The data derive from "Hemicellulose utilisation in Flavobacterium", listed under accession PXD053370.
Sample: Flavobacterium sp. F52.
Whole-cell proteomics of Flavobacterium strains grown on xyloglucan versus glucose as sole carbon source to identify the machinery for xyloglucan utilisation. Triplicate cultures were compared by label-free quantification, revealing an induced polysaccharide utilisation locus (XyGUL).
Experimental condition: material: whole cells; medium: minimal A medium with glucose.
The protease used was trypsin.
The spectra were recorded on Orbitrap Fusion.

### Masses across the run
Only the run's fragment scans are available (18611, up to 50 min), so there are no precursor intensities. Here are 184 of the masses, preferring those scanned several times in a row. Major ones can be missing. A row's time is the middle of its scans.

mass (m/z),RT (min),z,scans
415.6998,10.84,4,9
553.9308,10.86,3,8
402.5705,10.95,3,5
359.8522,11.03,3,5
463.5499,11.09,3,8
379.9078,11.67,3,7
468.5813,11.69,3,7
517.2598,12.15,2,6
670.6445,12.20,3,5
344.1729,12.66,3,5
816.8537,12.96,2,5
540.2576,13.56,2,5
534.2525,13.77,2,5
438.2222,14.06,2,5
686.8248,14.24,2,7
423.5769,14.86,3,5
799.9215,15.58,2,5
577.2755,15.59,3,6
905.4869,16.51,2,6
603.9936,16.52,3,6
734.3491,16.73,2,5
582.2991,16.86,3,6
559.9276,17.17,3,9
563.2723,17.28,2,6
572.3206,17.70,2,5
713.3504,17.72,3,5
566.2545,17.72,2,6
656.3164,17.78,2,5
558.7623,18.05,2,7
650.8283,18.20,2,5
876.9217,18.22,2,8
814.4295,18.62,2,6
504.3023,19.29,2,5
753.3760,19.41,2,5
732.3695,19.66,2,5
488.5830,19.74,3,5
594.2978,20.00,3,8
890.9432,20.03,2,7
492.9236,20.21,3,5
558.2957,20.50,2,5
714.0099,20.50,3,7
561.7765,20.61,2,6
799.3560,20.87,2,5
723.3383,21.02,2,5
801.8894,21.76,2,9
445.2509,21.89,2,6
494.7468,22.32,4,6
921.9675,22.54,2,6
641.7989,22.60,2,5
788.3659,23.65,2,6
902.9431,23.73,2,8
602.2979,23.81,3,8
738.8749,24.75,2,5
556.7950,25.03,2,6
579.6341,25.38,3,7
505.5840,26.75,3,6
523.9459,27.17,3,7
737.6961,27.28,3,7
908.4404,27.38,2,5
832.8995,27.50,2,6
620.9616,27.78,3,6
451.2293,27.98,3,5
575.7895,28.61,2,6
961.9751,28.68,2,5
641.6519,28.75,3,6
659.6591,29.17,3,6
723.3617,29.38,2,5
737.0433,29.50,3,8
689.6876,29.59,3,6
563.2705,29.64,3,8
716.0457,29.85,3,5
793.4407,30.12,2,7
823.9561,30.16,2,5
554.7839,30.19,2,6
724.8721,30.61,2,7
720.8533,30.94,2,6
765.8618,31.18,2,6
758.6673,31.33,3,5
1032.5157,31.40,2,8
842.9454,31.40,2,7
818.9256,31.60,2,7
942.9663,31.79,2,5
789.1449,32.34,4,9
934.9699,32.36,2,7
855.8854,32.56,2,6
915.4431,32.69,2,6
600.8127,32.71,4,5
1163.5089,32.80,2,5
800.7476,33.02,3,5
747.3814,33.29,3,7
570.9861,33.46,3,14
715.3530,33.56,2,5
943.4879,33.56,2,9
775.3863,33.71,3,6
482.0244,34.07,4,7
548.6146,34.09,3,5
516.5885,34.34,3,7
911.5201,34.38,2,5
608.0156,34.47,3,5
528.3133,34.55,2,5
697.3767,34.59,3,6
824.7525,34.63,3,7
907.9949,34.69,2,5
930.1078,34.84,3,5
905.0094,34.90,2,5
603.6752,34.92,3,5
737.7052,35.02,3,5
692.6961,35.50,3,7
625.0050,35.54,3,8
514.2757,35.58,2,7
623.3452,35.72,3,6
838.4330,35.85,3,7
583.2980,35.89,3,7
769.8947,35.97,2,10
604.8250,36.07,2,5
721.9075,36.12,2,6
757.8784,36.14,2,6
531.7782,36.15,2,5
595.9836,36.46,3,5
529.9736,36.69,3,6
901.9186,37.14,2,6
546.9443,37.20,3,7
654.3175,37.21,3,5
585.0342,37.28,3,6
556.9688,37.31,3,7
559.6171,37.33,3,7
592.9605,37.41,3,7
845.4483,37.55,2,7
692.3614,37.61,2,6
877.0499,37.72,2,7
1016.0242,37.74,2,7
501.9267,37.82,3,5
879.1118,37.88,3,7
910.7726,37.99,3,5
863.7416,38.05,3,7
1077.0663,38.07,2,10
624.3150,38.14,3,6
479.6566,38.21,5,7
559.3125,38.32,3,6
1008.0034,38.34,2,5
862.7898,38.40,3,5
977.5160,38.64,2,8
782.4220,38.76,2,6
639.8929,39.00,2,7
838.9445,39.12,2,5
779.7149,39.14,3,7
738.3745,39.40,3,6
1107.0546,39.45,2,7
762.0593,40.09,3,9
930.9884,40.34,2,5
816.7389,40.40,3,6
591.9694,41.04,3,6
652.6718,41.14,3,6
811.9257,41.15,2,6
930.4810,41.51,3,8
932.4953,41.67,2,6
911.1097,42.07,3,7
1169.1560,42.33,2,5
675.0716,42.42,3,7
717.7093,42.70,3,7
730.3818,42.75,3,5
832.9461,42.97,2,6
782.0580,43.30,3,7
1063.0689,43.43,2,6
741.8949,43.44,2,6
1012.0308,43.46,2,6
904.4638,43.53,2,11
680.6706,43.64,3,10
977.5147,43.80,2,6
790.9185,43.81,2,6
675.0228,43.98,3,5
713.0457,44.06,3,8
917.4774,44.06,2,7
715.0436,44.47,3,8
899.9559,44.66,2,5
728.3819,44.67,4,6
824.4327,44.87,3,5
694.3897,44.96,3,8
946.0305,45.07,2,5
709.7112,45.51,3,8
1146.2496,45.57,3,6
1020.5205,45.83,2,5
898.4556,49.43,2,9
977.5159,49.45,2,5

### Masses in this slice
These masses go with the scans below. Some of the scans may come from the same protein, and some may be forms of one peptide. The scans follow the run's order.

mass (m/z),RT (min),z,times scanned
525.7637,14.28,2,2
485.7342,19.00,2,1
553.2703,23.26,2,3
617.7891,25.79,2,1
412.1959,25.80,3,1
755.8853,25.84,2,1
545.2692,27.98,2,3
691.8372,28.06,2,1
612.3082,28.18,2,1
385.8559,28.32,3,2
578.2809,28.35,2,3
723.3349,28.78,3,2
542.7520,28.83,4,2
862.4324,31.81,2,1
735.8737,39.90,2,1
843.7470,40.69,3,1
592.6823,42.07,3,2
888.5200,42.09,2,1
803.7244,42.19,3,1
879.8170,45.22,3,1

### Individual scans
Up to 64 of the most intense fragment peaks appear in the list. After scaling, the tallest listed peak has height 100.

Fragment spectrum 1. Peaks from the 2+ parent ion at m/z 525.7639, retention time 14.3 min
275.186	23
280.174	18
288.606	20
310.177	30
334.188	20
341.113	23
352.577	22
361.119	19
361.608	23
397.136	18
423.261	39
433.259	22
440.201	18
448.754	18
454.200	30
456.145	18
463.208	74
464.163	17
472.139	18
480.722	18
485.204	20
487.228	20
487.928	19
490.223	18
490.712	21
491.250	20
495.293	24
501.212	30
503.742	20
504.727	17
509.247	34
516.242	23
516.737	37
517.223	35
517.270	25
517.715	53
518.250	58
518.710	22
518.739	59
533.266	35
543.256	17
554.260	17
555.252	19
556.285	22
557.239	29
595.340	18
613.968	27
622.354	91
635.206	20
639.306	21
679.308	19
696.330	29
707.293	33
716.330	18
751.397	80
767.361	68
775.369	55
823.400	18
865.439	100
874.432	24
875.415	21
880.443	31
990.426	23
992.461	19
Identified fragments: 310.177 [y2], 423.261 [y3], 622.354 [y5], 751.397 [y6], 865.439 [y7], 557.239 [b5]
Matches: {"ANNEQALYK": 0.99}
Source protein: N6-adenine-specific DNA methylase (SAMN02927916_1435, A0ABY0LHX8, Flavobacterium anhuiense)

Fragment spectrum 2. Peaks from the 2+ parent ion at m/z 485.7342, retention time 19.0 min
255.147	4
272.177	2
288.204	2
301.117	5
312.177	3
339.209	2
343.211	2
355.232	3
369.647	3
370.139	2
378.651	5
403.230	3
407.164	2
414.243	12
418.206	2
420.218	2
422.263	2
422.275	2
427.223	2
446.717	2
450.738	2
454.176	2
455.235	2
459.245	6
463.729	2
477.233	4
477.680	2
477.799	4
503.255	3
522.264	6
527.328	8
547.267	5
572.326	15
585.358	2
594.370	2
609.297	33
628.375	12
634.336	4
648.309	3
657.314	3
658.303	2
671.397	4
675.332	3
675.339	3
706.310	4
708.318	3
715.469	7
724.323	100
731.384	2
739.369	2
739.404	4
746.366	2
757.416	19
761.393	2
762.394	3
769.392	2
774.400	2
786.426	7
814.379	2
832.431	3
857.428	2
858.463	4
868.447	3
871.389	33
Identified fragments: 522.264 [y4], 609.297 [y5], 724.323 [y6], 871.389 [y7], 255.147 [y2-NH3], 418.206 [y3-NH3], 706.310 [y6-H2O]
Matches: {"VFDSSYPR": 0.99}
Source protein: Peptidyl-prolyl cis-trans isomerase (NU08_2411, A0A444VY28, Flavobacterium anhuiense)
Further peaks fit a co-eluting peptide: LTETIAAPR, 2+, precursor 486.28. Ions: 414.243 [y4], 527.328 [y5], 628.375 [y6], 757.416 [y7], 858.463 [y8]

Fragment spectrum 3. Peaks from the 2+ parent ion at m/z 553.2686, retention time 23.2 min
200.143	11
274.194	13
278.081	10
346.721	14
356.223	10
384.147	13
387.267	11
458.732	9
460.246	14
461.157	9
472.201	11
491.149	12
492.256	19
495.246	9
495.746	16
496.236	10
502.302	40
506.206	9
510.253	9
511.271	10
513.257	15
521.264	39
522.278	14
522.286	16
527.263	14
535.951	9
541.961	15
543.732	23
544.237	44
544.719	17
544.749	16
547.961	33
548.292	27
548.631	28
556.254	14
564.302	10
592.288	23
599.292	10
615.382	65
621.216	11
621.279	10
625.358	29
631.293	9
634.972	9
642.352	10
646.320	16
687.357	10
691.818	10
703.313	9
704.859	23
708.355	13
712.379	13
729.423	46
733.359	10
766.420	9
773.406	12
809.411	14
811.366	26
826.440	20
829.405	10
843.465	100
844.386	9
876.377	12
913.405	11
Identified fragments: 387.267 [y3], 502.302 [y4], 615.382 [y5], 729.423 [y6], 843.465 [y7], 495.746 [y8^2], 491.149 [b4], 826.440 [y7-NH3], 913.405 [b8-H2O], 521.264 [parent-CH4SO^2], 544.749 [parent-NH3^2]
Matches: {"DM(+15.99)NNIDLVR": 0.99}
Source protein: Endolytic murein transglycosylase (mltG, A0A444W3U5, Flavobacterium anhuiense)

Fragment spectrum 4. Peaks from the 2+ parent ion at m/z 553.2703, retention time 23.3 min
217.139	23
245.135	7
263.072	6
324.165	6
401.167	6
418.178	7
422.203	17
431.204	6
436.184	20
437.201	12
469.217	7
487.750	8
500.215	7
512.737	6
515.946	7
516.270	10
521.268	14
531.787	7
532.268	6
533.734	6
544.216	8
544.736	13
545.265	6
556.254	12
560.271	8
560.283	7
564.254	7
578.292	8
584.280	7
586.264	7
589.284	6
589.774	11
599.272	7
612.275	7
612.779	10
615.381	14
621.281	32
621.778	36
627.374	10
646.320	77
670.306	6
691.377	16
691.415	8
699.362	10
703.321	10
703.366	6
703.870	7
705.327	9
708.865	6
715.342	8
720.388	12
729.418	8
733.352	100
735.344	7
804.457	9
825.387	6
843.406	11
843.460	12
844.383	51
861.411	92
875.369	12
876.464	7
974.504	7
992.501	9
Same precursor as scan 3 and at about the same time. The peaks in common include that scan's y5, y6 and y7.
Identified fragments: 615.381 [y5], 729.418 [y6], 843.460 [y7], 263.072 [b2], 521.268 [parent-CH4SO^2]
Matches: {"DM(+15.99)NNIDLVR": 0.90}
Source protein: Endolytic murein transglycosylase (mltG, A0A444W3U5, Flavobacterium anhuiense)

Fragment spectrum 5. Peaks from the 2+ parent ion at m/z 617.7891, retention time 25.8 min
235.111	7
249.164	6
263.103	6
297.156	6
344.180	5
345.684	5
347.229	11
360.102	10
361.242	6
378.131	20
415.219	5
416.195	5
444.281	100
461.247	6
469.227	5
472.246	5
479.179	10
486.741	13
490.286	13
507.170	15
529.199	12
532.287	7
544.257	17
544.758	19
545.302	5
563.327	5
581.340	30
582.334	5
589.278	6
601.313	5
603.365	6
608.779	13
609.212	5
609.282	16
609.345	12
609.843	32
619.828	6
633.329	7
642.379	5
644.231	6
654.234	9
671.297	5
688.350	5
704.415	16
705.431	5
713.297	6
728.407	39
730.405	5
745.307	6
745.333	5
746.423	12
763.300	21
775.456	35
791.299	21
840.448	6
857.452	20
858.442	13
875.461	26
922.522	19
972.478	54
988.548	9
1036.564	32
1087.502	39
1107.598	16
Identified fragments: 347.229 [y3], 444.281 [y4], 581.340 [y5], 728.407 [y6], 857.452 [y7], 972.478 [y8], 486.741 [y8^2], 1087.502 [y9], 544.257 [y9^2], 263.103 [b2], 378.131 [b3], 507.170 [b4], 654.234 [b5], 791.299 [b6], 563.327 [y5-H2O], 235.111 [a2], 479.179 [a4], 763.300 [a6], 608.779 [parent-H2O^2], 609.282 [parent-NH3^2], 360.102 [int DDE], 544.758 [y9^2 isotope]
Matches: {"FDDEFHPSLK": 0.99}
Source protein: Peptidyl-prolyl cis-trans isomerase (NU08_2411, A0A444VY28, Flavobacterium anhuiense)
Further peaks fit a co-eluting peptide: KANFATLELTK, 2+, precursor 618.35. Ions: 361.242 [y3], 461.247 [b4], 490.286 [y4], 532.287 [b5], 704.415 [y6], 746.423 [b7], 775.456 [y7], 875.461 [b8], 922.522 [y8], 988.548 [b9], 1036.564 [y9], 1107.598 [y10]

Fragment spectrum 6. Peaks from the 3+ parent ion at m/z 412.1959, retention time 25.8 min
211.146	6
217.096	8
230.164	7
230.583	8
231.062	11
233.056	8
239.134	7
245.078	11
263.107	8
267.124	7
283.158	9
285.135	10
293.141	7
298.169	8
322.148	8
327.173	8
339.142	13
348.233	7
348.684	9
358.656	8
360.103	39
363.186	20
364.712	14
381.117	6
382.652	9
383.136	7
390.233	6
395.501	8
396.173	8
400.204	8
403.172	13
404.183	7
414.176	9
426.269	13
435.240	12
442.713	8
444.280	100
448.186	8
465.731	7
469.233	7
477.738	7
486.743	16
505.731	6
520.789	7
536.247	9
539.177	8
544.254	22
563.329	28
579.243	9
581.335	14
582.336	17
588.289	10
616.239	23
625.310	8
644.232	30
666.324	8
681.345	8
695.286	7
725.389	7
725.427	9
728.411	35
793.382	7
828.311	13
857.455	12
Same neutral mass as scan 5, at another charge and at about the same time. Shared peaks include that scan's b2, y4, y5, y6, y7, y8^2 and y9^2.
Identified fragments: 444.280 [y4], 581.335 [y5], 728.411 [y6], 364.712 [y6^2], 857.455 [y7], 486.743 [y8^2], 544.254 [y9^2], 263.107 [b2], 426.269 [y4-H2O], 563.329 [y5-H2O], 477.738 [y8-H2O^2], 360.103 [int DDE], 414.176 [int EFH]
Matches: {"FDDEFHPSLK": 0.99}
Source protein: Peptidyl-prolyl cis-trans isomerase (NU08_2411, A0A444VY28, Flavobacterium anhuiense)

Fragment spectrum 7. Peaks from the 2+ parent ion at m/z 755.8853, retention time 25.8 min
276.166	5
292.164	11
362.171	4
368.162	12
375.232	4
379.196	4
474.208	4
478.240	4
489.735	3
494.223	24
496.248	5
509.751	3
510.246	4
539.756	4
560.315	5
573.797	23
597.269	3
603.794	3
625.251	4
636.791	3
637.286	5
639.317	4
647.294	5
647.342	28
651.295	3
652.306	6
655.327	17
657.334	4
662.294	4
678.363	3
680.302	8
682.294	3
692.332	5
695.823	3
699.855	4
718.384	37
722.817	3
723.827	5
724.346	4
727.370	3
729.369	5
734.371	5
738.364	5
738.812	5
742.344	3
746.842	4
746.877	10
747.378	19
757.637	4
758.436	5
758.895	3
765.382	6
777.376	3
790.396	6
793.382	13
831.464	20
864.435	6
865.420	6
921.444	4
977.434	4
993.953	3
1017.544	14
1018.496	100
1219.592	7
Identified fragments: 276.166 [y2], 375.232 [y3], 560.315 [y5], 647.342 [y6], 718.384 [y7], 831.464 [y8], 1017.544 [y9], 1219.592 [y11], 292.164 [b2], 379.196 [b3], 494.223 [b4], 680.302 [b5], 793.382 [b6], 864.435 [b7], 362.171 [b3-NH3], 662.294 [b5-H2O], 652.306 [a5], 746.877 [parent-H2O^2], 747.378 [parent-NH3^2]
Matches: {"KYSDWIASQGVTR": 0.99}
Source protein: Endolytic murein transglycosylase (mltG, A0A444W3U5, Flavobacterium anhuiense)

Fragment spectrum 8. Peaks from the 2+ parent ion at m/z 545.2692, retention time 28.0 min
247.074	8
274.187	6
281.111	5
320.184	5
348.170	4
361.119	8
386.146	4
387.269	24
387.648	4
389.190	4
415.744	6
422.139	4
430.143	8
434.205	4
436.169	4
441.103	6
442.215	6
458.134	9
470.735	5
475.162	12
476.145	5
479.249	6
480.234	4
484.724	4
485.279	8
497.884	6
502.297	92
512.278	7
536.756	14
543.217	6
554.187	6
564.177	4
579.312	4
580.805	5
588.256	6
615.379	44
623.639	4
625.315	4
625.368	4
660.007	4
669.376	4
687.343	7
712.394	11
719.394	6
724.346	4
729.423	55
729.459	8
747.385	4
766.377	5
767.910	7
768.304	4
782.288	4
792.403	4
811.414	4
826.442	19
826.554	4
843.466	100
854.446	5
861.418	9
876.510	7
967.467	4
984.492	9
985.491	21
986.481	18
Against scan 3, this peptide measures about 16.00 Da lighter. The peaks in common include scan 3's y3, y4, y5, y6 and y7. Moved by the same mass: that scan's b4 to 475.162.
Identified fragments: 274.187 [y2], 387.269 [y3], 502.297 [y4], 615.379 [y5], 729.423 [y6], 843.466 [y7], 247.074 [b2], 361.119 [b3], 475.162 [b4], 712.394 [y6-NH3], 826.442 [y7-NH3], 479.249 [y8-NH3^2], 458.134 [b4-NH3], 536.756 [parent-NH3^2]
Matches: {"DMNNIDLVR": 0.99}
Source protein: Endolytic murein transglycosylase (mltG, A0A444W3U5, Flavobacterium anhuiense)

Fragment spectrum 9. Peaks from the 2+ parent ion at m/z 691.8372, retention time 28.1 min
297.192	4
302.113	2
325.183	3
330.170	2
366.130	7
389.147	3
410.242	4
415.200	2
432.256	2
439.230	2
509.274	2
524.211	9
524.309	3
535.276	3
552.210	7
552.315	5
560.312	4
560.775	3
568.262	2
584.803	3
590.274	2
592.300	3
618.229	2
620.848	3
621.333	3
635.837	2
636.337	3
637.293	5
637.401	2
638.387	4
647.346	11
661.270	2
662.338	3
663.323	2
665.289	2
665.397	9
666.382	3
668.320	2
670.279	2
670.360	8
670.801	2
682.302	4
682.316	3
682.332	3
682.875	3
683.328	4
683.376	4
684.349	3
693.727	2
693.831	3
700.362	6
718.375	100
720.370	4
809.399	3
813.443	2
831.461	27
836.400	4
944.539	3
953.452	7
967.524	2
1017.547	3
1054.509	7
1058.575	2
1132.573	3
Against scan 7, this peptide measures about 128.10 Da lighter. The peaks in common include scan 7's y5, y6, y7, y8 and y9. Shifted by that mass: scan 7's b4 to 366.130 (b3 here), b5 to 552.210 (b4 here), b6 to 665.289 (b5 here).
Identified fragments: 432.256 [y4], 560.312 [y5], 647.346 [y6], 718.375 [y7], 831.461 [y8], 1017.547 [y9], 509.274 [y9^2], 1132.573 [y10], 366.130 [b3], 552.210 [b4], 665.289 [b5], 700.362 [y7-H2O], 813.443 [y8-H2O], 524.211 [a4], 637.293 [a5], 683.328 [parent-NH3^2], 302.113 [int DW], 389.147 [int SDW], 415.200 [int DWI]
Matches: {"YSDWIASQGVTR": 0.99}
Source protein: Endolytic murein transglycosylase (mltG, A0A444W3U5, Flavobacterium anhuiense)
Further peaks fit a co-eluting peptide: SEITGSFDVAETK, 2+, precursor 692.33. Ions: 662.338 [y6], 809.399 [y7], 953.452 [y9], 1054.509 [y10]

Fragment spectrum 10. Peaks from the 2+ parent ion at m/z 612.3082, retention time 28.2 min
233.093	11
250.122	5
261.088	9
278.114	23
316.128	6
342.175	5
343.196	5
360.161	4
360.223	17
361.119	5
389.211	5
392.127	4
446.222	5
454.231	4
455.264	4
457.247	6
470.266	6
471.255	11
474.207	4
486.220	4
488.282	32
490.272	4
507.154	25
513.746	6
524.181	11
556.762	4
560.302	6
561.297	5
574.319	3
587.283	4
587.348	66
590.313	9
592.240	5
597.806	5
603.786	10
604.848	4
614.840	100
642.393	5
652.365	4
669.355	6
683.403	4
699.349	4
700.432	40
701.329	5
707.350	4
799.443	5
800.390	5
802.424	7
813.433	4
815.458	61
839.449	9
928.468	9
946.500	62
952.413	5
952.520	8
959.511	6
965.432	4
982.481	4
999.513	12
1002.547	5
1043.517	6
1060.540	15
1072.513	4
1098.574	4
Identified fragments: 360.223 [y3], 488.282 [y4], 587.348 [y5], 700.432 [y6], 815.458 [y7], 946.500 [y8], 1060.540 [y9], 278.114 [b2], 524.181 [b4], 343.196 [y3-NH3], 471.255 [y4-NH3], 683.403 [y6-NH3], 1043.517 [y9-NH3], 261.088 [b2-NH3], 392.127 [b3-NH3], 507.154 [b4-NH3], 250.122 [a2], 603.786 [parent-NH3^2], 342.175 [int VQN], 360.161 [int MDI], 361.119 [int NMD], 455.264 [int IVQN]
Matches: {"YNMDIVQNVK": 0.99}
Source protein: Lipoprotein carrier protein LolA (NU08_4174, A0A444VT41, Flavobacterium anhuiense)

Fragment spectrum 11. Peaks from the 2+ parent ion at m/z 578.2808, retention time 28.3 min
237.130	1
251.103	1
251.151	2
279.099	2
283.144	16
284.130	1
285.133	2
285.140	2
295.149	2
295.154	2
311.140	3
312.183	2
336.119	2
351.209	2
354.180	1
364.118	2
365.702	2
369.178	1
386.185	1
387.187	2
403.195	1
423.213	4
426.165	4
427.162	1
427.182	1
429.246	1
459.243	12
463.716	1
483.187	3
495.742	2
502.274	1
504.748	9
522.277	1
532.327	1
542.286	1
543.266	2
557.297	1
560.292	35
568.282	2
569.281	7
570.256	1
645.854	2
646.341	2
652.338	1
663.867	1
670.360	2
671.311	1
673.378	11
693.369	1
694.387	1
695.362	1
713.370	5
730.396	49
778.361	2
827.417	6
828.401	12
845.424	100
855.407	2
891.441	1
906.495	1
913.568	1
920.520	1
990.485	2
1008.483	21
Identified fragments: 459.243 [y3], 560.292 [y4], 673.378 [y5], 730.396 [y6], 365.702 [y6^2], 845.424 [y7], 423.213 [y7^2], 1008.483 [y8], 504.748 [y8^2], 311.140 [b2], 426.165 [b3], 483.187 [b4], 295.149 [y2-NH3], 542.286 [y4-H2O], 543.266 [y4-NH3], 713.370 [y6-NH3], 827.417 [y7-H2O], 828.401 [y7-NH3], 990.485 [y8-H2O], 495.742 [y8-H2O^2], 283.144 [a2], 569.281 [parent-H2O^2], 251.103 [int YD-CO], 279.099 [int YD], 285.133 [int FH], 336.119 [int YDG], 387.187 [int DGLT]
Matches: {"FYDGLTFHR": 0.99}
Source protein: Peptidyl-prolyl cis-trans isomerase (NU08_2411, A0A444VY28, Flavobacterium anhuiense)

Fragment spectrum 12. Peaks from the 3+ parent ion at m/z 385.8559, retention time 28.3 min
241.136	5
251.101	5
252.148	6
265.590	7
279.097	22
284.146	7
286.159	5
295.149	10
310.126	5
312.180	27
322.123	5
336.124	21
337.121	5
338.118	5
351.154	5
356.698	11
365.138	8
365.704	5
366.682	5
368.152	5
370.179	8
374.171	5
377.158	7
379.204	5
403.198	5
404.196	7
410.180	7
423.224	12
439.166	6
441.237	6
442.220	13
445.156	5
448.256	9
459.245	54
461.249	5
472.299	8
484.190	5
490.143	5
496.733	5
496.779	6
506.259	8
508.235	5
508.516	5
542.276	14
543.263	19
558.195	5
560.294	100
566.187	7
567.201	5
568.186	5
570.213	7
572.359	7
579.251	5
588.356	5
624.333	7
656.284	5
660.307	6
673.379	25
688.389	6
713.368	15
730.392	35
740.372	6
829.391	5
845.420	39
The same neutral mass as scan 11, at another charge and at about the same time. The peaks in common include that scan's y3, y4, y5, y6, y6^2, y7 and y7^2.
Identified fragments: 312.180 [y2], 459.245 [y3], 560.294 [y4], 673.379 [y5], 730.392 [y6], 365.704 [y6^2], 845.420 [y7], 423.224 [y7^2], 295.149 [y2-NH3], 441.237 [y3-H2O], 442.220 [y3-NH3], 542.276 [y4-H2O], 543.263 [y4-NH3], 713.368 [y6-NH3], 356.698 [y6-H2O^2], 251.101 [int YD-CO], 279.097 [int YD]
Matches: {"FYDGLTFHR": 0.99}
Source protein: Peptidyl-prolyl cis-trans isomerase (NU08_2411, A0A444VY28, Flavobacterium anhuiense)

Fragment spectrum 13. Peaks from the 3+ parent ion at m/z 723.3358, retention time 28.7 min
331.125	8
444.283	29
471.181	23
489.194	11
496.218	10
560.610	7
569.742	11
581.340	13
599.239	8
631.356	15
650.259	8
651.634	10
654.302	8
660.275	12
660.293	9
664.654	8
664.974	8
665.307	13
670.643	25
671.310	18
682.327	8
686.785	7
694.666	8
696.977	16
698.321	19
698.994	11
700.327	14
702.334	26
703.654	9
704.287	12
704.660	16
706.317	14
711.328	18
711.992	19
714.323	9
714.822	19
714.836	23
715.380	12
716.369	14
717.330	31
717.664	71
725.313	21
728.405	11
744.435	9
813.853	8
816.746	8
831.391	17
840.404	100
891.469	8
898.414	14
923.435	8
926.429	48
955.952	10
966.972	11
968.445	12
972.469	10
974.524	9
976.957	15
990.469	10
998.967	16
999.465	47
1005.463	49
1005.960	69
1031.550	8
Against scan 6, the neutral mass is about 933.42 Da heavier. Recurring here: scan 6's y4, y5 and y6.
Identified fragments: 444.283 [y4], 581.340 [y5], 728.405 [y6], 972.469 [y8], 840.404 [y14^2], 926.429 [y16^2], 976.957 [y17^2], 651.634 [y17^3], 1005.463 [y18^2], 670.643 [y18^3], 489.194 [b6], 831.391 [y14-H2O^2], 968.445 [y17-NH3^2], 471.181 [b6-H2O], 717.330 [parent-H2O^3], 717.664 [parent-NH3^3], 331.125 [int GTGD], 1005.960 [y18^2 isotope]
Matches: {"GTGTGDPGYKFDDEFHPSLK": 0.90}
Source protein: Peptidyl-prolyl cis-trans isomerase (NU08_2411, A0A444VY28, Flavobacterium anhuiense)
Further peaks fit a co-eluting peptide: ATSFTHAM(+15.99)QM(+15.99)GTEIFHSLK, 3+, precursor 723.67. Ions: 631.356 [y5], 744.435 [y6], 974.524 [y8], 1031.550 [y9]

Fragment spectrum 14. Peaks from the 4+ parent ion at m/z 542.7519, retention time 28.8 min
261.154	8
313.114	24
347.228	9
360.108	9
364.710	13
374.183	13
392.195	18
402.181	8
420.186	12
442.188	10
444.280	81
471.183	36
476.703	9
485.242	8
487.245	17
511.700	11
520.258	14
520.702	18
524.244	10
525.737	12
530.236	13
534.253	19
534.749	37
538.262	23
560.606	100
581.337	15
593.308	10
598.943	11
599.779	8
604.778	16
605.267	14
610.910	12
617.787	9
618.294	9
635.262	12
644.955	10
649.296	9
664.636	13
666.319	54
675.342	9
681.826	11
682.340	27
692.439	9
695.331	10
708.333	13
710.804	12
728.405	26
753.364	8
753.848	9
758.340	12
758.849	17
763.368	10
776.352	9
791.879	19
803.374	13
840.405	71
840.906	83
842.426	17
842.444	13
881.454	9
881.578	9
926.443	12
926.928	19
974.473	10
The same neutral mass as scan 13, in a different charge state and at about the same time. Recurring here: that scan's y4, y5, y6 and y14^2.
Identified fragments: 347.228 [y3], 444.280 [y4], 581.337 [y5], 728.405 [y6], 364.710 [y6^2], 617.787 [y10^2], 763.368 [y12^2], 791.879 [y13^2], 840.405 [y14^2], 560.606 [y14^3], 598.943 [y15^3], 471.183 [b6-H2O], 593.308 [int PGYKF], 708.333 [int PGYKFD], 618.294 [y10^2 isotope], 840.906 [y14^2 isotope]
Matches: {"GTGTGDPGYKFDDEFHPSLK": 0.99}
Source protein: Peptidyl-prolyl cis-trans isomerase (NU08_2411, A0A444VY28, Flavobacterium anhuiense)

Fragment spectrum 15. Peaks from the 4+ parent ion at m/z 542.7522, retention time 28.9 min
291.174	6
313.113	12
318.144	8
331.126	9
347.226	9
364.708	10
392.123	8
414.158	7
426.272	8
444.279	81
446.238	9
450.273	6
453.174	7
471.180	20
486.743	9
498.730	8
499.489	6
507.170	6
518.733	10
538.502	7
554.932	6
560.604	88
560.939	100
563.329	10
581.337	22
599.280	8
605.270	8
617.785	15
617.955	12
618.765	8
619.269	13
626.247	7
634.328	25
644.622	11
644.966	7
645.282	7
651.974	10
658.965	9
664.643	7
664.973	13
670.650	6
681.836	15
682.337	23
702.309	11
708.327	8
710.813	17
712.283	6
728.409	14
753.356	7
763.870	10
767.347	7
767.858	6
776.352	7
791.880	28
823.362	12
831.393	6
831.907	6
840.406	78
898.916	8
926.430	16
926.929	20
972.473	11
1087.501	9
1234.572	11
The same precursor as scan 14 and at about the same time. The peaks in common include that scan's y4, y5, y6, y6^2, y10^2, y13^2, y14^2 and y14^3.
Identified fragments: 347.226 [y3], 444.279 [y4], 581.337 [y5], 291.174 [y5^2], 728.409 [y6], 364.708 [y6^2], 972.473 [y8], 486.743 [y8^2], 1087.501 [y9], 1234.572 [y10], 617.785 [y10^2], 681.836 [y11^2], 791.880 [y13^2], 840.406 [y14^2], 560.604 [y14^3], 926.430 [y16^2], 617.955 [y16^3], 670.650 [y18^3], 426.272 [y4-H2O], 563.329 [y5-H2O], 831.393 [y14-H2O^2], 471.180 [b6-H2O], 712.283 [b14-NH3^2], 538.502 [parent-NH3^4], 318.144 [int PGY], 331.126 [int GTGD], 446.238 [int PGYK], 507.170 [int FDDE], 560.939 [y14^3 isotope], 682.337 [y11^2 isotope], 926.929 [y16^2 isotope]
Matches: {"GTGTGDPGYKFDDEFHPSLK": 0.99}
Source protein: Peptidyl-prolyl cis-trans isomerase (NU08_2411, A0A444VY28, Flavobacterium anhuiense)

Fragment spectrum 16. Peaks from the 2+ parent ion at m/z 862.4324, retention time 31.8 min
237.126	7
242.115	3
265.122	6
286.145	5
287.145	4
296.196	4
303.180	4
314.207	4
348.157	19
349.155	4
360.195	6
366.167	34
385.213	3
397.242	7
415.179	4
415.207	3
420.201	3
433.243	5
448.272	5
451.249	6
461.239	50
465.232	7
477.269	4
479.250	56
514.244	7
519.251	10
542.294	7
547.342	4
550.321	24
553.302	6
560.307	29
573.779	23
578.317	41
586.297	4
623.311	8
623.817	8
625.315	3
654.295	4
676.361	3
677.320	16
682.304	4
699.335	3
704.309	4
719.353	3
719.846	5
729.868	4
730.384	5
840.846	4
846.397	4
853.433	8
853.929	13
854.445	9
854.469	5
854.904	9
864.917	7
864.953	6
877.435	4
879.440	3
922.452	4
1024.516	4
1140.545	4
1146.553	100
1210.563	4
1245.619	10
Identified fragments: 448.272 [y4], 547.342 [y5], 1146.553 [y10], 573.779 [y10^2], 1245.619 [y11], 623.311 [y11^2], 730.384 [y13^2], 265.122 [b2], 366.167 [b3], 479.250 [b4], 578.317 [b5], 348.157 [b3-H2O], 461.239 [b4-H2O], 560.307 [b5-H2O], 237.126 [a2], 550.321 [a5], 853.433 [parent-H2O^2], 853.929 [parent-NH3^2], 296.196 [int TIV-H2O], 314.207 [int TIV], 477.269 [int YTIV], 623.817 [y11^2 isotope]
Matches: {"TYTIVPEDEEVTISK": 0.90}
Source protein: Lipoprotein carrier protein LolA (NU08_4174, A0A444VT41, Flavobacterium anhuiense)

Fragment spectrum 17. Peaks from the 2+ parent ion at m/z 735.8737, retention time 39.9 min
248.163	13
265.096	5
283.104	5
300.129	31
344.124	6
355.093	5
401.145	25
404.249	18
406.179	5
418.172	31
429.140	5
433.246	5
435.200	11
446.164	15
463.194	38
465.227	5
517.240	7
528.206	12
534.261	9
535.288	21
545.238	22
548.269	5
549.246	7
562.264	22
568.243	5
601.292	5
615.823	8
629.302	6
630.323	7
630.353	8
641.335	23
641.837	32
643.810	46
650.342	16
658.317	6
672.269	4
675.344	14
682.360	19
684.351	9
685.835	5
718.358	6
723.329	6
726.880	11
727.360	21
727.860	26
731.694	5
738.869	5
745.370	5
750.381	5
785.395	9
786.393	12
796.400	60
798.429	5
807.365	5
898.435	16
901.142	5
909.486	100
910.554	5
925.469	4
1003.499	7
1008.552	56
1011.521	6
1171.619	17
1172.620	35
Identified fragments: 248.163 [y2], 404.249 [y4], 535.288 [y5], 682.360 [y6], 796.400 [y7], 909.486 [y8], 1008.552 [y9], 1171.619 [y10], 650.342 [y11^2], 300.129 [b3], 463.194 [b4], 562.264 [b5], 675.344 [b6], 641.335 [y11-H2O^2], 641.837 [y11-NH3^2], 283.104 [b3-NH3], 446.164 [b4-NH3], 545.238 [b5-NH3], 658.317 [b6-NH3], 435.200 [a4], 727.360 [parent-NH3^2], 727.860 [parent-NH3^2 isotope]
Matches: {"GNQYVLNFMGVTK": 0.99}
Source protein: Lipoprotein carrier protein LolA (NU08_4174, A0A444VT41, Flavobacterium anhuiense)

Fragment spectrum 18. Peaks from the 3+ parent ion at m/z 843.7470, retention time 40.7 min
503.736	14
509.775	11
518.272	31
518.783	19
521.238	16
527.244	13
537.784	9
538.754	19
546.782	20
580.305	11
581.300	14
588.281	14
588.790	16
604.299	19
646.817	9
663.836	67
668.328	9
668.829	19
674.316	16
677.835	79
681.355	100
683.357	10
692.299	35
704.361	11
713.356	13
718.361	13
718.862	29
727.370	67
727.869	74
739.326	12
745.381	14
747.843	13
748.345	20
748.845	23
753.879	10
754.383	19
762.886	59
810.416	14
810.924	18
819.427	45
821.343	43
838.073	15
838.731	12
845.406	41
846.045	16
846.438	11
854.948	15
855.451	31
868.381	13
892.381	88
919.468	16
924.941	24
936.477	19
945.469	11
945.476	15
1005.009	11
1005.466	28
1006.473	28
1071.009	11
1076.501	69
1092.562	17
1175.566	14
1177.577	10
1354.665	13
Identified fragments: 521.238 [y4], 692.299 [y6], 821.343 [y7], 892.381 [y8], 1005.466 [y9], 1076.501 [y10], 538.754 [y10^2], 1175.566 [y11], 588.281 [y11^2], 747.843 [y14^2], 924.941 [y18^2], 580.305 [b5], 681.355 [b6], 936.477 [b9], 518.272 [b10^2], 1092.562 [b11], 546.782 [b11^2], 604.299 [b12^2], 1354.665 [b13], 677.835 [b13^2], 727.370 [b14^2], 762.886 [b15^2], 819.427 [b16^2], 854.948 [b17^2], 919.468 [b18^2], 1005.009 [b20^2], 739.326 [y14-NH3^2], 537.784 [b11-H2O^2], 668.829 [b13-H2O^2], 718.361 [b14-H2O^2], 718.862 [b14-NH3^2], 753.879 [b15-H2O^2], 810.416 [b16-H2O^2], 810.924 [b16-NH3^2], 846.438 [b17-NH3^2], 838.073 [parent-NH3^3], 527.244 [int PGTVGN(+0.98)], 727.869 [b14^2 isotope], 748.345 [y14^2 isotope], 748.845 [y14^2 2nd isotope], 1006.473 [y9 isotope]
Matches: {"LTHDLTPGTVGN(+0.98)FVALAEGNMENK": 0.98}
Source protein: Peptidyl-prolyl cis-trans isomerase (NU08_2411, A0A444VY28, Flavobacterium anhuiense)

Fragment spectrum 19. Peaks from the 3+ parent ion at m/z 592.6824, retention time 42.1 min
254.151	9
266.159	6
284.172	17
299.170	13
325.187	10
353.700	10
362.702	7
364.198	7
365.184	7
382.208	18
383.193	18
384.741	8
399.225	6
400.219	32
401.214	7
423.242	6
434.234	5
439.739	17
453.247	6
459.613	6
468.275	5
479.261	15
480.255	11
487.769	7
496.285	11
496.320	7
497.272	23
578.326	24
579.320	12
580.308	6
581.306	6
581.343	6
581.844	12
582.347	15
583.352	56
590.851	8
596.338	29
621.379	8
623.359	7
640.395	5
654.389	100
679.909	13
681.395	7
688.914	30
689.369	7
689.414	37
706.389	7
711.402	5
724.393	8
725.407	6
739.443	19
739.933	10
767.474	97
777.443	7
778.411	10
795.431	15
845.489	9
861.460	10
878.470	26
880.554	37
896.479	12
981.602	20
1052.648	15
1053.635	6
Identified fragments: 284.172 [y2], 496.320 [y4], 583.352 [y5], 654.389 [y6], 767.474 [y7], 880.554 [y8], 981.602 [y9], 1052.648 [y10], 590.851 [y11^2], 640.395 [y12^2], 688.914 [y13^2], 739.443 [y14^2], 299.170 [b3], 400.219 [b4], 497.272 [b5], 596.338 [b6], 724.393 [b7], 795.431 [b8], 896.479 [b9], 266.159 [y2-H2O], 581.844 [y11-H2O^2], 582.347 [y11-NH3^2], 679.909 [y13-H2O^2], 382.208 [b4-H2O], 383.193 [b4-NH3], 479.261 [b5-H2O], 578.326 [b6-H2O], 579.320 [b6-NH3], 706.389 [b7-H2O], 778.411 [b8-NH3], 878.470 [b9-H2O], 325.187 [int PVQ], 689.414 [y13^2 isotope]
Matches: {"QGLTPVQATILASIVHK": 0.99}
Source protein: Endolytic murein transglycosylase (mltG, A0A444W3U5, Flavobacterium anhuiense)

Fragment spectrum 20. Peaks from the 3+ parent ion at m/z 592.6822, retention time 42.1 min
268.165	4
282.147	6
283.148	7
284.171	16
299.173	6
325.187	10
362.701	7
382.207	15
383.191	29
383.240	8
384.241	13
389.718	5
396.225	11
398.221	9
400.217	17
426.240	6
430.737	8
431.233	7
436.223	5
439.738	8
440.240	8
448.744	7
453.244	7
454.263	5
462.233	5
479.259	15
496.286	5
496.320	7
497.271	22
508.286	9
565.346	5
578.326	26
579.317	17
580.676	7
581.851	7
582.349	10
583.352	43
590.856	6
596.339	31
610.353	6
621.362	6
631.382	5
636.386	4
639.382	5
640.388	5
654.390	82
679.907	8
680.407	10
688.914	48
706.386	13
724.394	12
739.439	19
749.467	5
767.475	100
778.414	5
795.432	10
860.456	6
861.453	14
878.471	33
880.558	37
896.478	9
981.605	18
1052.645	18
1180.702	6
The same precursor as scan 19 and at about the same time. Shared peaks include scan 19's y7, y8, y9, y10, y11^2, y12^2, y13^2 and y14^2.
Identified fragments: 284.171 [y2], 383.240 [y3], 496.320 [y4], 583.352 [y5], 654.390 [y6], 767.475 [y7], 384.241 [y7^2], 880.558 [y8], 981.605 [y9], 1052.645 [y10], 1180.702 [y11], 590.856 [y11^2], 640.388 [y12^2], 688.914 [y13^2], 739.439 [y14^2], 299.173 [b3], 400.217 [b4], 497.271 [b5], 596.339 [b6], 724.394 [b7], 795.432 [b8], 896.478 [b9], 565.346 [y5-H2O], 636.386 [y6-H2O], 749.467 [y7-H2O], 581.851 [y11-H2O^2], 582.349 [y11-NH3^2], 631.382 [y12-H2O^2], 679.907 [y13-H2O^2], 680.407 [y13-NH3^2], 282.147 [b3-NH3], 382.207 [b4-H2O], 383.191 [b4-NH3], 479.259 [b5-H2O], 578.326 [b6-H2O], 579.317 [b6-NH3], 706.386 [b7-H2O], 778.414 [b8-NH3], 878.471 [b9-H2O], 325.187 [int PVQ], 396.225 [int PVQA], 610.353 [int PVQATI]
Matches: {"QGLTPVQATILASIVHK": 0.99}
Source protein: Endolytic murein transglycosylase (mltG, A0A444W3U5, Flavobacterium anhuiense)

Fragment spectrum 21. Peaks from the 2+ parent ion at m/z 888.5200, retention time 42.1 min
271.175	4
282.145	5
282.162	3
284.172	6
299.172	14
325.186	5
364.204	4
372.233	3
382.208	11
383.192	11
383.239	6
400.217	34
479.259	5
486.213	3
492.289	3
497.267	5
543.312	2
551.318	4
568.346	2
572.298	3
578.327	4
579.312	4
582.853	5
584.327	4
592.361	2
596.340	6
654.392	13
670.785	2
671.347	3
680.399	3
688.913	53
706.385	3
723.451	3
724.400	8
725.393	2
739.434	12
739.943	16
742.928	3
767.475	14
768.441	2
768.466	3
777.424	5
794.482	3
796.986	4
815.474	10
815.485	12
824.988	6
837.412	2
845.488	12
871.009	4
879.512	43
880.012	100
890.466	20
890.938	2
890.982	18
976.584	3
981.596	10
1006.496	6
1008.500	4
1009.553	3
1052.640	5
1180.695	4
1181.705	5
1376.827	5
Same neutral mass as scan 19, at another charge and at about the same time. Recurring here: that scan's b7, y2, y6, y7, y9, y10, y13^2 and y14^2.
Identified fragments: 284.172 [y2], 383.239 [y3], 654.392 [y6], 767.475 [y7], 981.596 [y9], 1052.640 [y10], 1180.695 [y11], 1376.827 [y13], 688.913 [y13^2], 739.434 [y14^2], 299.172 [b3], 400.217 [b4], 497.267 [b5], 596.340 [b6], 724.400 [b7], 1009.553 [b10], 815.474 [b16^2], 680.399 [y13-NH3^2], 815.485 [y16-H2O^2], 282.145 [b3-NH3], 382.208 [b4-H2O], 383.192 [b4-NH3], 479.259 [b5-H2O], 578.327 [b6-H2O], 579.312 [b6-NH3], 706.385 [b7-H2O], 777.424 [b8-H2O], 271.175 [a3], 568.346 [a6], 879.512 [parent-H2O^2], 880.012 [parent-NH3^2], 325.186 [int PVQ], 1181.705 [y11 isotope]
Matches: {"QGLTPVQATILASIVHK": 0.99}
Source protein: Endolytic murein transglycosylase (mltG, A0A444W3U5, Flavobacterium anhuiense)

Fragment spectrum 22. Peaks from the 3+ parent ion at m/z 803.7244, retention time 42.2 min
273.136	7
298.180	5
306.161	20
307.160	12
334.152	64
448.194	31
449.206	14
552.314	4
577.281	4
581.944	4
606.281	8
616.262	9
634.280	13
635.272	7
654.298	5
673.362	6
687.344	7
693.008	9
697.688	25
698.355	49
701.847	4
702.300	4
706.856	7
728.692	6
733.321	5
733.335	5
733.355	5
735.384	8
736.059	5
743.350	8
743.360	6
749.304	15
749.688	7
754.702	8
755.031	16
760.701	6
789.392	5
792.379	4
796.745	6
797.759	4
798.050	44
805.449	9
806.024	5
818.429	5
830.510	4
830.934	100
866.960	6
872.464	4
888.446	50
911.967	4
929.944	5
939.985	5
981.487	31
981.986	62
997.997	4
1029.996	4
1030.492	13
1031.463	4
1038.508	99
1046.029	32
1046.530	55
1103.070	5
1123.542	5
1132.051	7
Identified fragments: 830.934 [y15^2], 888.446 [y16^2], 981.487 [y17^2], 1038.508 [y18^2], 754.702 [y19^3], 334.152 [b2], 448.194 [b3], 634.280 [b4], 749.304 [b5], 673.362 [y12-NH3^2], 1029.996 [y18-NH3^2], 616.262 [b4-H2O], 1031.463 [b17-NH3^2], 306.161 [a2], 606.281 [a4], 798.050 [parent-NH3^3], 755.031 [y19^3 isotope], 981.986 [y17^2 isotope]
Matches: {"FWNWDPSNDRDFTGLQVLAK": 0.90}
Source protein: Iron complex outermembrane recepter protein (SAMN02927916_4593, A0ABY0M722, Flavobacterium anhuiense)

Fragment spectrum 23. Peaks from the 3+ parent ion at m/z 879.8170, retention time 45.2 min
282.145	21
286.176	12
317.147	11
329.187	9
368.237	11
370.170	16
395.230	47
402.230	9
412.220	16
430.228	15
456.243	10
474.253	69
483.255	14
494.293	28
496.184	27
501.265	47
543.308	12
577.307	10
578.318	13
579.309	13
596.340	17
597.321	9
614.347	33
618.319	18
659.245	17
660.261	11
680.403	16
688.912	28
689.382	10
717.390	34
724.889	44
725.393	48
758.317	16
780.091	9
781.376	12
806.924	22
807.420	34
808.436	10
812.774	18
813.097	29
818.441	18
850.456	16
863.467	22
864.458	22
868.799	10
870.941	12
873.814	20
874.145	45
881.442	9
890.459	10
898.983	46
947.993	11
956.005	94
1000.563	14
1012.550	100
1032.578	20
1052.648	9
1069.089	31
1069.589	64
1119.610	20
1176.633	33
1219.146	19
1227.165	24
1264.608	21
Identified fragments: 577.307 [y5], 1032.578 [y10], 806.924 [y15^2], 863.467 [y16^2], 898.983 [y17^2], 956.005 [y18^2], 1012.550 [y19^2], 1069.089 [y20^2], 1119.610 [y21^2], 1176.633 [y22^2], 1227.165 [y23^2], 818.441 [y23^3], 286.176 [b3], 501.265 [b5], 614.347 [b6], 483.255 [b5-H2O], 596.340 [b6-H2O], 597.321 [b6-NH3], 873.814 [parent-H2O^3], 874.145 [parent-NH3^3], 317.147 [int TNT], 430.228 [int ITNT], 807.420 [y15^2 isotope], 1069.589 [y20^2 isotope]
Matches: {"AITNTLLNAIESNHLASALLFTGPR": 0.99}

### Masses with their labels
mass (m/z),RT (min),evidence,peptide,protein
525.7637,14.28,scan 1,ANNEQALYK,N6-adenine-specific DNA methylase (A0ABY0LHX8)
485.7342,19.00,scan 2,VFDSSYPR,Peptidyl-prolyl cis-trans isomerase (A0A444VY28)
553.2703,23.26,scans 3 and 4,DM(+15.99)NNIDLVR,mltG
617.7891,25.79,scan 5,FDDEFHPSLK,Peptidyl-prolyl cis-trans isomerase (A0A444VY28)
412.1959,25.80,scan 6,FDDEFHPSLK,Peptidyl-prolyl cis-trans isomerase (A0A444VY28)
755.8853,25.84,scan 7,KYSDWIASQGVTR,mltG
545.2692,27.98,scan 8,DMNNIDLVR,mltG
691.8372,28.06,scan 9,YSDWIASQGVTR,mltG
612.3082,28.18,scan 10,YNMDIVQNVK,Lipoprotein carrier protein LolA (A0A444VT41)
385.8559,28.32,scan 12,FYDGLTFHR,Peptidyl-prolyl cis-trans isomerase (A0A444VY28)
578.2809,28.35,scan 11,FYDGLTFHR,Peptidyl-prolyl cis-trans isomerase (A0A444VY28)
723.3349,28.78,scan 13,GTGTGDPGYKFDDEFHPSLK,Peptidyl-prolyl cis-trans isomerase (A0A444VY28)
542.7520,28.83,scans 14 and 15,GTGTGDPGYKFDDEFHPSLK,Peptidyl-prolyl cis-trans isomerase (A0A444VY28)
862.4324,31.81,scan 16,TYTIVPEDEEVTISK,Lipoprotein carrier protein LolA (A0A444VT41)
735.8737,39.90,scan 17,GNQYVLNFMGVTK,Lipoprotein carrier protein LolA (A0A444VT41)
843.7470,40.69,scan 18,LTHDLTPGTVGN(+0.98)FVALAEGNMENK,Peptidyl-prolyl cis-trans isomerase (A0A444VY28)
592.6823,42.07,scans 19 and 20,QGLTPVQATILASIVHK,mltG
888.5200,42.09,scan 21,QGLTPVQATILASIVHK,mltG
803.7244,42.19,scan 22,FWNWDPSNDRDFTGLQVLAK,Iron complex outermembrane recepter protein (A0ABY0M722)
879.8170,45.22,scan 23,AITNTLLNAIESNHLASALLFTGPR,-

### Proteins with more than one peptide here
- Scans 2, 5, 6, 11, 12, 13, 14, 15 and 18: 5 peptides of Peptidyl-prolyl cis-trans isomerase (NU08_2411, A0A444VY28, Flavobacterium anhuiense). These scans cover residues 20-43, 51-59, 73-92 and 238-245 of its 310 residues.
- Scans 3, 4, 7, 8, 9, 19, 20 and 21: 4 peptides of Endolytic murein transglycosylase (mltG, A0A444W3U5, Flavobacterium anhuiense). These scans cover residues 91-99, 198-214 and 334-346 of its 346 residues.
- Scans 10, 16 and 17: 3 peptides of Lipoprotein carrier protein LolA (NU08_4174, A0A444VT41, Flavobacterium anhuiense). These scans cover residues 85-97, 104-118 and 142-151 of its 230 residues.